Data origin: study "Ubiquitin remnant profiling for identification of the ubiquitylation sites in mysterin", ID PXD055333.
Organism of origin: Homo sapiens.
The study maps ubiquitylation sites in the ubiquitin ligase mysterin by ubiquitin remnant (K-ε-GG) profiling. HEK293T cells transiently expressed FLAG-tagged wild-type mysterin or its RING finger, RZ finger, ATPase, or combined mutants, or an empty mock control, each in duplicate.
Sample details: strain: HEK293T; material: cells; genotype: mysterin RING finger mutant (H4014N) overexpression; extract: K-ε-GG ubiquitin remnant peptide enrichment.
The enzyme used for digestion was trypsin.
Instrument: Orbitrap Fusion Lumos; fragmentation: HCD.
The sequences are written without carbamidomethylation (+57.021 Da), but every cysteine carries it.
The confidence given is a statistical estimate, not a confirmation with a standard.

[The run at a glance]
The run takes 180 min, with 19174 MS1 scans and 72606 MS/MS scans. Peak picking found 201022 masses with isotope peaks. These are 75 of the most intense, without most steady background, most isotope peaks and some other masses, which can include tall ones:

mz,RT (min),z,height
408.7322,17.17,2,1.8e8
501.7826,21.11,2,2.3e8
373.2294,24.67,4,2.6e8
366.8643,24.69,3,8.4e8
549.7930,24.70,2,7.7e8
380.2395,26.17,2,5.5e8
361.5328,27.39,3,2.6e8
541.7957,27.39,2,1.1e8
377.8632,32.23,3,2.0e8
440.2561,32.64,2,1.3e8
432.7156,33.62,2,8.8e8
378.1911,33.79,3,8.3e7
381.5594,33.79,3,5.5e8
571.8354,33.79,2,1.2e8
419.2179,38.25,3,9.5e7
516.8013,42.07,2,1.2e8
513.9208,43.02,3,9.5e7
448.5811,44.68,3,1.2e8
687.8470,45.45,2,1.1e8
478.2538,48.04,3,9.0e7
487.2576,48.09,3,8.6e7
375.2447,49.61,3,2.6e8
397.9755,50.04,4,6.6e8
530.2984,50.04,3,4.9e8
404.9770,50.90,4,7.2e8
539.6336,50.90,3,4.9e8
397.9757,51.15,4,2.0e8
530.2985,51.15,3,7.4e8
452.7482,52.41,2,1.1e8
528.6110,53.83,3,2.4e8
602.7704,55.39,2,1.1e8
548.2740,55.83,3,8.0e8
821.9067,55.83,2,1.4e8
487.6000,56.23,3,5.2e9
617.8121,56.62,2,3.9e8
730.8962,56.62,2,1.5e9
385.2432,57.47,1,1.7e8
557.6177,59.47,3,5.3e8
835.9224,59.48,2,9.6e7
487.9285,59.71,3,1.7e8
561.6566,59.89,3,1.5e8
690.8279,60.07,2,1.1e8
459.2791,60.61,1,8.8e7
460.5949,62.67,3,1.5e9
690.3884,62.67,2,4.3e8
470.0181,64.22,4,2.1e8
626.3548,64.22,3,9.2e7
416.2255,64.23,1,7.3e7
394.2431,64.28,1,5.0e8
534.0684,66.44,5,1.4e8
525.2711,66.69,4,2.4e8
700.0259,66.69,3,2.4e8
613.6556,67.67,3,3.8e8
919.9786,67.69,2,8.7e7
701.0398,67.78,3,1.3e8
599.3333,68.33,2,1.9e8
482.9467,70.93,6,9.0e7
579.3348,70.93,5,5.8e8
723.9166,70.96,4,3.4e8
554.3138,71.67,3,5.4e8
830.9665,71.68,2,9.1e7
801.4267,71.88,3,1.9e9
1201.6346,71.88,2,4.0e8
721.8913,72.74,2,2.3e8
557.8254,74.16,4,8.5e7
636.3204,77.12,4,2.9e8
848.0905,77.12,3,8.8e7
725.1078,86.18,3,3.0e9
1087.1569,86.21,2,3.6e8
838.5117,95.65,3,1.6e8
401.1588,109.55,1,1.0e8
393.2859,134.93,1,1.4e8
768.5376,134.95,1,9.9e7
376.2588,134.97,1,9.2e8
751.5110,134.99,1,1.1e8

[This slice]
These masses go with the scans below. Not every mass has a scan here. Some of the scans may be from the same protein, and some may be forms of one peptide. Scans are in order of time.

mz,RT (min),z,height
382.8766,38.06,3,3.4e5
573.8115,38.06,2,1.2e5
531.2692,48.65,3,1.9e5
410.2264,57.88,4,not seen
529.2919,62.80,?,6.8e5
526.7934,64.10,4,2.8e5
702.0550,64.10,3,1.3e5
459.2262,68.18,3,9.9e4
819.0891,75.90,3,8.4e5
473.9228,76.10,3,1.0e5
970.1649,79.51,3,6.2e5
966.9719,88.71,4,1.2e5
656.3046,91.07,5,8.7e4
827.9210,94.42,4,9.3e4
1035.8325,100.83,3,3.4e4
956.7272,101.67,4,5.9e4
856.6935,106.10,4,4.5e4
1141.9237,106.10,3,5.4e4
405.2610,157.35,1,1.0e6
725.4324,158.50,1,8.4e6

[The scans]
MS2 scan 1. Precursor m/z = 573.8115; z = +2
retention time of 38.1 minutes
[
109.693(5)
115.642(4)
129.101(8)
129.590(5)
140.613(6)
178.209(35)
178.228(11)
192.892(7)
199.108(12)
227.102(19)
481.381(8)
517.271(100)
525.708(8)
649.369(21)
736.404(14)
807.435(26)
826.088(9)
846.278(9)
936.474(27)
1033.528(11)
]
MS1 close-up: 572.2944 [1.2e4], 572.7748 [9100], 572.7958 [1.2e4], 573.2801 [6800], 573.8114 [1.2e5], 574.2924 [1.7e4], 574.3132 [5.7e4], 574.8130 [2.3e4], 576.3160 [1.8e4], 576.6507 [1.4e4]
Identified fragments: 517.271 -> y9^2 | 936.474 -> y8 | 807.435 -> y7 | 649.369 -> y5 | 227.102 -> PE internal | 736.404 -> y6 | 199.108 -> PE-CO internal | 1033.528 -> y9 | 129.101 -> y1-H2O
Potential peptides:
1. IPEASLNFQK	0.95
Source protein: Centrosomal protein of 170 kDa protein B (CEP170B, Q9Y4F5)

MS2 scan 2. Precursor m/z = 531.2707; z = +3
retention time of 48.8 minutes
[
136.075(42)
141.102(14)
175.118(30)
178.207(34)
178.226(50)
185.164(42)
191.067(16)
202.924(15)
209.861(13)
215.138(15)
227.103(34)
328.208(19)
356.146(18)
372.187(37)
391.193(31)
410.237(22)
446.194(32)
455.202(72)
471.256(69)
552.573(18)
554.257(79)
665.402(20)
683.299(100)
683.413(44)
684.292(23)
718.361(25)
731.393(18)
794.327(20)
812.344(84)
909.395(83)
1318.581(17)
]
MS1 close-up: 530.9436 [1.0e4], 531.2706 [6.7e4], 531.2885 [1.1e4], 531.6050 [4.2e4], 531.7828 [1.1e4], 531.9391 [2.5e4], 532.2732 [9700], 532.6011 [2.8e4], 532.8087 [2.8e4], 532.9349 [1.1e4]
Identified fragments: 683.299 -> y5 | 812.344 -> y6 | 909.395 -> y7 | 554.257 -> y4 | 455.202 -> y7^2 | 471.256 -> VK[+114.0429]E internal | 683.413 -> b5 | 136.075 -> imm. Y | 185.164 -> a2 | 372.187 -> K[+114.0429]E internal | 227.103 -> PE internal | 446.194 -> y7-H2O^2 | 391.193 -> y3 | 175.118 -> y1 | 794.327 -> y6-H2O | 665.402 -> b5-H2O | 356.146 -> PEE internal
Potential peptides:
1. LVK[+114.0429]EVPEEYSER	0.99
Source protein: G protein-coupled receptor kinase 6 (GRK6, P43250)

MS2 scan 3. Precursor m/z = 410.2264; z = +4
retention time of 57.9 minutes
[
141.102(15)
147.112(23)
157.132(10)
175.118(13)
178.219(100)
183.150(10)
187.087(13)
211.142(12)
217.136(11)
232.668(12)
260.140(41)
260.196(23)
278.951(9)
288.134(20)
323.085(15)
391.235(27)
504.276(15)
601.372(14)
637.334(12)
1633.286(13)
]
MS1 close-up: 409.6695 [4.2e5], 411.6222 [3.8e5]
Identified fragments: 260.140 -> a2 | 391.235 -> y3 | 260.196 -> y2 | 147.112 -> y1 | 288.134 -> b2 | 601.372 -> y5
Potential peptides:
1. TWQK[+114.0429]IHEPIMLK	0.90
Source protein: Eukaryotic translation initiation factor 3 subunit A (EIF3A, Q14152)

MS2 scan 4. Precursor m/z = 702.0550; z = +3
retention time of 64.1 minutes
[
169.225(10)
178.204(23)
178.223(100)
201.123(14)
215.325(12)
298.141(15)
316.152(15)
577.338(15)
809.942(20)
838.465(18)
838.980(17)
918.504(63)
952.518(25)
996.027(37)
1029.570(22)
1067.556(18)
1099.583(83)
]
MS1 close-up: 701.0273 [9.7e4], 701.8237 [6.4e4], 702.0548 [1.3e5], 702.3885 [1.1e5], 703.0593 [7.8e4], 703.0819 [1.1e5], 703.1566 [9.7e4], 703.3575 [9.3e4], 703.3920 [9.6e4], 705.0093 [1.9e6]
Identified fragments: 1099.583 -> y9 | 996.027 -> y18^2 | 952.518 -> y17^2 | 838.465 -> y15^2 | 316.152 -> b3 | 298.141 -> b3-H2O | 201.123 -> b2
Potential peptides:
1. ISDLGLAVHVPEGQTIK[+114.0429]GR	0.90
Source protein: G protein-coupled receptor kinase 6 (GRK6, P43250)

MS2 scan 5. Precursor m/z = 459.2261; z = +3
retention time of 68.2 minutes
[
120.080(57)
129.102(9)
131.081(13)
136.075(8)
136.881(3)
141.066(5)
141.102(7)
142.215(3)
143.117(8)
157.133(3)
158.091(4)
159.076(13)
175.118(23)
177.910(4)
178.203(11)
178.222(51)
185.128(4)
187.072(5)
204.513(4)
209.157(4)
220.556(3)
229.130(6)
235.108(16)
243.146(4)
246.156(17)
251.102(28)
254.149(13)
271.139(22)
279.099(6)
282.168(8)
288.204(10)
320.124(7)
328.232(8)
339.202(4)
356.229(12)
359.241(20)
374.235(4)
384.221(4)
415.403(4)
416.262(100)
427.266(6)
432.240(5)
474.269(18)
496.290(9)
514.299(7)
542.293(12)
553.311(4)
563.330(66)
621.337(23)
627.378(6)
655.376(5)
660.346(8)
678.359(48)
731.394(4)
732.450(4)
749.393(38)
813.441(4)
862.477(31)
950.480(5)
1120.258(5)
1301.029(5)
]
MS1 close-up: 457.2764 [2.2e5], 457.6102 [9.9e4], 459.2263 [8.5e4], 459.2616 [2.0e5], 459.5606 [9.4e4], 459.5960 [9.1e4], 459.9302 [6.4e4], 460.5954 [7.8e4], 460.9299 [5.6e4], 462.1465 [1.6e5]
Identified fragments: 120.080 -> imm. F | 251.102 -> a2 | 621.337 -> y5 | 175.118 -> y1 | 474.269 -> y4 | 288.204 -> y2 | 136.075 -> imm. Y | 279.099 -> b2 | 432.240 -> y6^2 | 158.091 -> y1-NH3
Potential peptides:
1. DYFSK[+114.0429]FGEIR	0.99
Source protein: RNA-binding protein Musashi homolog 2 (MSI2, Q96DH6)

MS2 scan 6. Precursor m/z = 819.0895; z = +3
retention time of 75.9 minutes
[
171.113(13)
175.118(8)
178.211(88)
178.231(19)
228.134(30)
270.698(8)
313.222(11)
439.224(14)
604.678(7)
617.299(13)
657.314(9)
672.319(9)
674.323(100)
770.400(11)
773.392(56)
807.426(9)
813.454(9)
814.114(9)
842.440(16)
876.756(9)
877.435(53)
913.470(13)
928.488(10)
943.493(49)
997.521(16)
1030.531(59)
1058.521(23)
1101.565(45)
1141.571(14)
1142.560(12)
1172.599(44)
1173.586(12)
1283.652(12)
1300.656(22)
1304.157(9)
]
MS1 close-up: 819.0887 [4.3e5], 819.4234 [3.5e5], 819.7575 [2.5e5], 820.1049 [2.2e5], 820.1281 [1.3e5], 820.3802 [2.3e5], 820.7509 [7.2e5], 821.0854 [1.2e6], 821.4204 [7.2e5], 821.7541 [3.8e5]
Identified fragments: 674.323 -> y6 | 1030.531 -> y10 | 773.392 -> y7 | 943.493 -> y9 | 1101.565 -> y11 | 1172.599 -> y12 | 228.134 -> b3 | 1300.656 -> y13 | 842.440 -> b9 | 913.470 -> b10 | 171.113 -> b2 | 617.299 -> y5 | 1283.652 -> b12 | 672.319 -> b7 | 807.426 -> y15^2 | 175.118 -> y1
Potential peptides:
1. GLGLDESGLAK[+114.0429]QAASGLVGQENAR	0.99
Source protein: RuvB-like 1 (RUVBL1, Q9Y265)

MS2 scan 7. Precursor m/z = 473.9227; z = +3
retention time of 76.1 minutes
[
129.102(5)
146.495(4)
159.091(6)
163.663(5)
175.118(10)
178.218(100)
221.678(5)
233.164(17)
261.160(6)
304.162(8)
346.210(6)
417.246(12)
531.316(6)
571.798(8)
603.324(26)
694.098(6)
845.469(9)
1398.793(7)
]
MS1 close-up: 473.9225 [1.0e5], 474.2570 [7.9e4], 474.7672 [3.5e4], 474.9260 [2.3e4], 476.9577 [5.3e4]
Identified fragments: 603.324 -> y4 | 233.164 -> a2 | 417.246 -> y3 | 175.118 -> y1 | 845.469 -> y5 | 304.162 -> y2 | 159.091 -> imm. W | 261.160 -> b2
Potential peptides:
1. FLQWK[+114.0429]WLER	0.99
Source protein: G protein-coupled receptor kinase 6 (GRK6, P43250) (or a close relative)

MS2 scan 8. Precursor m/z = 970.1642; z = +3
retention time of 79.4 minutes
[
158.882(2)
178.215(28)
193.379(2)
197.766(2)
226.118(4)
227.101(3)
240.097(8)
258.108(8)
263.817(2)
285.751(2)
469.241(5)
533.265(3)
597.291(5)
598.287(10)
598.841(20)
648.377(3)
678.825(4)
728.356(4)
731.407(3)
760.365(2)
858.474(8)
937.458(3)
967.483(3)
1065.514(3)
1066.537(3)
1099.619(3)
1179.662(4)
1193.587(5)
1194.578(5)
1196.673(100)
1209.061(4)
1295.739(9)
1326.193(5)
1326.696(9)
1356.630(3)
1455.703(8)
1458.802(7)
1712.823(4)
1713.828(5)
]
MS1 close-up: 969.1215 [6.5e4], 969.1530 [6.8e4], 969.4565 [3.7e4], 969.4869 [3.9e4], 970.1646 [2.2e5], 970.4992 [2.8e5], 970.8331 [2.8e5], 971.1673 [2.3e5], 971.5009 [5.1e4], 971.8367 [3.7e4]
Identified fragments: 1196.673 -> y10 | 598.841 -> y10^2 | 598.287 -> PEK[+114.0429]E internal | 1326.696 -> y21^2 13C | 1295.739 -> y11 | 240.097 -> b2-H2O | 258.108 -> b2 | 858.474 -> y7 | 1458.802 -> y12 | 1194.578 -> b9 | 1326.193 -> y21^2 | 469.241 -> PEK[+114.0429] internal | 1713.828 -> b13 13C | 226.118 -> QP internal | 1179.662 -> y10-NH3 | 1712.823 -> b13 | 227.101 -> PE internal | 1099.619 -> y9 | 648.377 -> y11^2
Potential peptides:
1. EQPEK[+114.0429]EPELQQYVPQLQNNTILR	0.90
Source protein: Eukaryotic translation initiation factor 3 subunit A (EIF3A, Q14152)

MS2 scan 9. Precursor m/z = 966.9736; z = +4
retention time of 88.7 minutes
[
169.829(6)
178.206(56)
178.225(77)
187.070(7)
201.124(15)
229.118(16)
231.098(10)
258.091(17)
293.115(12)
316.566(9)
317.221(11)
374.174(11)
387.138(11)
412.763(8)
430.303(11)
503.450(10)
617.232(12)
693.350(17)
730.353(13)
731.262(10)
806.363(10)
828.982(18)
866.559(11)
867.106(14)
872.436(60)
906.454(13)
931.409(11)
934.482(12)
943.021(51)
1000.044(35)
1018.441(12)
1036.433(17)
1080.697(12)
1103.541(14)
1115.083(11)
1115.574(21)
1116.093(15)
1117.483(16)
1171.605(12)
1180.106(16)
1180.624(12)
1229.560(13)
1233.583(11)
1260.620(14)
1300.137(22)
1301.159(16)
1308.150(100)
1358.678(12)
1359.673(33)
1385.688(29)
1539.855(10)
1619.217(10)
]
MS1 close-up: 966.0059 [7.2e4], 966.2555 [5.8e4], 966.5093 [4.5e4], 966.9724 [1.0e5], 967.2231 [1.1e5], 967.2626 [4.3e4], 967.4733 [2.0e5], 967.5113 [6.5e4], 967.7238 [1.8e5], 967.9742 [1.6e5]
Identified fragments: 1308.150 -> y23^2 | 872.436 -> y23^3 | 943.021 -> y17^2 | 1000.044 -> y18^2 | 1115.574 -> y30^3 | 828.982 -> y15^2 | 258.091 -> PC internal | 1036.433 -> b9 | 229.118 -> b2 | 201.124 -> a2 | 1080.697 -> y10 | 1358.678 -> y24^2 | 1018.441 -> b9-H2O | 293.115 -> YE internal | 1115.083 -> y20^2 | 317.221 -> y3 | 430.303 -> y4 | 866.559 -> y8 | 374.174 -> b3-H2O | 806.363 -> b7 | 231.098 -> TE internal | 187.070 -> EG internal
Potential peptides:
1. EVYEGEVTELTPCETENPMGGYGK[+114.0429]TISHVIIGLK	0.90
Source protein: RuvB-like 1 (RUVBL1, Q9Y265)

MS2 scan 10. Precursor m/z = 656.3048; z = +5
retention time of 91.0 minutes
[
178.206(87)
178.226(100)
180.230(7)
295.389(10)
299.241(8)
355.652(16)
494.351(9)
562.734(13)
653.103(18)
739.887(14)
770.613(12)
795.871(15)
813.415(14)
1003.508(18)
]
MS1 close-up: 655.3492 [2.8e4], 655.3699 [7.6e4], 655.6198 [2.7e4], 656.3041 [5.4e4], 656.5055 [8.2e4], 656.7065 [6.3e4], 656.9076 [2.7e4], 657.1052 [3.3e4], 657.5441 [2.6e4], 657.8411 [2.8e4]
Identified fragments: 355.652 -> b6^2 | 813.415 -> y13^2 | 739.887 -> y12^2 | 562.734 -> b10-H2O^2
Potential peptides:
1. PSQMEHAMETMMFTFHK[+114.0429]FAGDKGYLTK	0.35
2. PSQMEHAMETMMFTFHKFAGDK[+114.0429]GYLTK	0.15
3. PSQMEHAMETMMFTFHKFAGDKGYLTK[+114.0429]	0.10
Localization is not certain.
Source protein: Protein S100-A10 (S100A10, P60903), if the peptide is right

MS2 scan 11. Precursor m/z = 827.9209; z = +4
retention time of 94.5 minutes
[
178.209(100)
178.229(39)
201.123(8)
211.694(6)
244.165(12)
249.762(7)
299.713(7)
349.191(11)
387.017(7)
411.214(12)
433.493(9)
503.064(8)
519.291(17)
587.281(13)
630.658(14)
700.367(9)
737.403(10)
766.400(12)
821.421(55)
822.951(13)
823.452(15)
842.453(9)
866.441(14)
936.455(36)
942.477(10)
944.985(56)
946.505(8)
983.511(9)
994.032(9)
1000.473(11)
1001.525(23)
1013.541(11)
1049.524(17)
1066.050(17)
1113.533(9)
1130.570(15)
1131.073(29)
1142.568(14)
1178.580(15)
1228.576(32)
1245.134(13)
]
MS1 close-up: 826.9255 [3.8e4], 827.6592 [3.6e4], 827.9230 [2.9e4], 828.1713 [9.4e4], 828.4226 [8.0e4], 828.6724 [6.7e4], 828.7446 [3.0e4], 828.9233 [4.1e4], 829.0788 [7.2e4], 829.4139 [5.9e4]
Identified fragments: 944.985 -> b16^2 | 821.421 -> y7 | 936.455 -> y8 | 1131.073 -> b19^2 13C | 1001.525 -> b17^2 | 1049.524 -> y9 | 1066.050 -> b18^2 | 1178.580 -> y10 | 1130.570 -> b19^2 | 823.452 -> b14^2 13C | 822.951 -> b14^2 | 766.400 -> b13^2 | 411.214 -> y7^2 | 349.191 -> y3 | 201.123 -> y2-NH3
Potential peptides:
1. KTELGAKAFK[+114.0429]DIDIEDLEELDPDFIMAK	0.40
2. KTELGAK[+114.0429]AFKDIDIEDLEELDPDFIMAK	0.25
3. K[+114.0429]TELGAKAFKDIDIEDLEELDPDFIMAK	0.20
Localization is not certain.
Source protein: Eukaryotic translation initiation factor 3 subunit A (EIF3A, Q14152)

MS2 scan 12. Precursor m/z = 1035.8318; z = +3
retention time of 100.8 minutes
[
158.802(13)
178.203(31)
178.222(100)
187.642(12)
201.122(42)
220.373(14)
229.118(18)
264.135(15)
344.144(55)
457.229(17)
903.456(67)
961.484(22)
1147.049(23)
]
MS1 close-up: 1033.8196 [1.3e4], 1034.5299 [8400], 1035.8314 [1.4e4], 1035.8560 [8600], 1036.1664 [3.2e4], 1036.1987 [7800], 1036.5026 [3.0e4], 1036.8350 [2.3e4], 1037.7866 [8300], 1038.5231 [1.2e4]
Identified fragments: 903.456 -> y14^2 | 344.144 -> b3 | 201.122 -> a2 | 229.118 -> b2 | 457.229 -> b4
Potential peptides:
1. DIDIEDLEELDPDFIM[+15.9949]AK[+114.0429]QVEQLEK	0.45
2. DIDIEDLEELDPDFIM[+15.9949]AKQVEQLEK[+114.0429]	0.15
Localization is not certain.
Source protein: Eukaryotic translation initiation factor 3 subunit A (EIF3A, Q14152), if the peptide is right

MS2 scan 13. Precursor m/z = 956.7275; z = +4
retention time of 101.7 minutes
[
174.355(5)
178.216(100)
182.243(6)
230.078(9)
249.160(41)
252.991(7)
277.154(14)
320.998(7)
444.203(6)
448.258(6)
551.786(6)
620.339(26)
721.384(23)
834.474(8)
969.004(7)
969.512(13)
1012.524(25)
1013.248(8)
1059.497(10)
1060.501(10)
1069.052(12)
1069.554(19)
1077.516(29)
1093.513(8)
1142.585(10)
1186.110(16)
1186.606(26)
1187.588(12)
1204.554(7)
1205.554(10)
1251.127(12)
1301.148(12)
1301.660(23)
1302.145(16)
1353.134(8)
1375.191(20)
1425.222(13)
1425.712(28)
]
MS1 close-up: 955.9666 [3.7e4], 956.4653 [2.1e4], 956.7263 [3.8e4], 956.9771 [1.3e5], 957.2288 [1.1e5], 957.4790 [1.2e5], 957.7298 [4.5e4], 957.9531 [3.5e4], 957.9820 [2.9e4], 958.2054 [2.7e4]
Identified fragments: 249.160 -> a2 | 1425.712 -> y24^2 13C | 620.339 -> y5 | 1186.606 -> y20^2 13C | 1012.524 -> y17^2 | 1301.660 -> y22^2 13C | 721.384 -> y6 | 1069.554 -> y18^2 13C | 1186.110 -> y20^2 | 277.154 -> b2 | 1425.222 -> y24^2 | 969.512 -> y16^2 13C | 1069.052 -> y18^2 | 1301.148 -> y22^2 | 1142.585 -> y19^2 | 1060.501 -> b9-NH3 13C | 1059.497 -> b9-NH3 | 834.474 -> y7 | 969.004 -> y16^2
Potential peptides:
1. YIENLDNITFTESFLSSK[+114.0429]DHGGFLFITPTFQK	0.90
Source protein: Zinc finger FYVE domain-containing protein 16 (ZFYVE16, Q7Z3T8)

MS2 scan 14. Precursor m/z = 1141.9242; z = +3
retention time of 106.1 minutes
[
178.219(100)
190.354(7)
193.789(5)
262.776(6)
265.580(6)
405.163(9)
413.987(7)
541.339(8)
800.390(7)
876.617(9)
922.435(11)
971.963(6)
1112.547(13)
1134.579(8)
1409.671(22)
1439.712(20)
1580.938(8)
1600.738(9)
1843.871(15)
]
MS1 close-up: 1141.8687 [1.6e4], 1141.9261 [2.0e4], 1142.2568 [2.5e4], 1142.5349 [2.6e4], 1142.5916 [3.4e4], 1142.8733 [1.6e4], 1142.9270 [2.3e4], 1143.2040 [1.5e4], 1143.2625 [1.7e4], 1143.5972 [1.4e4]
Identified fragments: 1439.712 -> y13 | 1843.871 -> y16 | 1112.547 -> y10 | 922.435 -> y16^2 | 405.163 -> PFC internal | 541.339 -> b6 | 971.963 -> y17^2
Potential peptides:
1. TALALAIAQELGSK[+114.0429]VPFCPMVGSEVYSTEIK	0.60
Source protein: RuvB-like 1 (RUVBL1, Q9Y265), if the peptide is right

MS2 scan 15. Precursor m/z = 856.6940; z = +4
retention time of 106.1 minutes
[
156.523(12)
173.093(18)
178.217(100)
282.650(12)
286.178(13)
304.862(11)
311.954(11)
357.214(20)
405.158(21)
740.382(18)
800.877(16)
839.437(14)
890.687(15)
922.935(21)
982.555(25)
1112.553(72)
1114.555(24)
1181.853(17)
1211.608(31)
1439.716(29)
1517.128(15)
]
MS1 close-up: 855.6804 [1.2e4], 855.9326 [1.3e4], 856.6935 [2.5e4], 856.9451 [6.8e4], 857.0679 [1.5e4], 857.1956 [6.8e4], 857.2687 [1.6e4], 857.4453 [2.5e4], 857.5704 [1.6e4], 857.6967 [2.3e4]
Identified fragments: 1112.553 -> y10 | 1211.608 -> y11 | 1439.716 -> y13 | 982.555 -> b10 | 405.158 -> PFC internal | 357.214 -> b4 | 173.093 -> b2 | 740.382 -> y6 | 839.437 -> y7 | 286.178 -> b3
Potential peptides:
1. TALALAIAQELGSK[+114.0429]VPFCPMVGSEVYSTEIK	0.90
Source protein: RuvB-like 1 (RUVBL1, Q9Y265)

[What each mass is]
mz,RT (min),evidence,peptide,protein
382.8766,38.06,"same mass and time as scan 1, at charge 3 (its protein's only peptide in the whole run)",IPEASLNFQK,CEP170B (rests on one peptide)
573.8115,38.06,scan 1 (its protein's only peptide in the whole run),IPEASLNFQK,CEP170B (rests on one peptide)
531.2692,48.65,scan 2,LVK[+114.0429]EVPEEYSER,GRK6
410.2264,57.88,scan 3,TWQK[+114.0429]IHEPIMLK,EIF3A
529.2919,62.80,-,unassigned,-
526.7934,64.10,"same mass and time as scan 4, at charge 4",ISDLGLAVHVPEGQTIK[+114.0429]GR,GRK6
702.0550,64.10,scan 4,ISDLGLAVHVPEGQTIK[+114.0429]GR,GRK6
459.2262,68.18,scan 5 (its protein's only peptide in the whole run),DYFSK[+114.0429]FGEIR,MSI2 (rests on one peptide)
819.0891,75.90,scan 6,GLGLDESGLAK[+114.0429]QAASGLVGQENAR,RUVBL1
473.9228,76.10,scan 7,FLQWK[+114.0429]WLER,GRK6 (or a close relative)
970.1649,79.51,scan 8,EQPEK[+114.0429]EPELQQYVPQLQNNTILR,EIF3A
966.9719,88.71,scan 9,EVYEGEVTELTPCETENPMGGYGK[+114.0429]TISHVIIGLK,RUVBL1
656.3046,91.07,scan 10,PSQMEHAMETMMFTFHK[+114.0429]FAGDKGYLTK (only a guess),"S100A10, if the peptide is right"
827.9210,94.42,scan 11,KTELGAKAFK[+114.0429]DIDIEDLEELDPDFIMAK (site uncertain),EIF3A
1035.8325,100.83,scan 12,DIDIEDLEELDPDFIM[+15.9949]AK[+114.0429]QVEQLEK (only a guess),"EIF3A, if the peptide is right"
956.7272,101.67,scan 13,YIENLDNITFTESFLSSK[+114.0429]DHGGFLFITPTFQK,ZFYVE16
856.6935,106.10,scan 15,TALALAIAQELGSK[+114.0429]VPFCPMVGSEVYSTEIK,RUVBL1
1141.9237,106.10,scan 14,TALALAIAQELGSK[+114.0429]VPFCPMVGSEVYSTEIK (uncertain),"RUVBL1, if the peptide is right"
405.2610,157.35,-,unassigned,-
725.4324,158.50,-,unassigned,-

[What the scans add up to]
- Scans 2, 4 and 7: 3 peptides of G protein-coupled receptor kinase 6 (GRK6, P43250). These scans cover residues 170-178, 327-345 and 400-411 of its 576 residues. 1 of the peptides could also come from a close relative.
- Scans 3, 8 and 11: 3 peptides of Eukaryotic translation initiation factor 3 subunit A (EIF3A, Q14152). These scans cover residues 42-53, 416-438 and 645-672 of its 1382 residues. Scan 12 may belong here too.
- Scans 6, 9 and 15: 3 peptides of RuvB-like 1 (RUVBL1, Q9Y265). These scans cover residues 23-46, 77-107 and 129-162 of its 456 residues. Scan 14 may belong here too.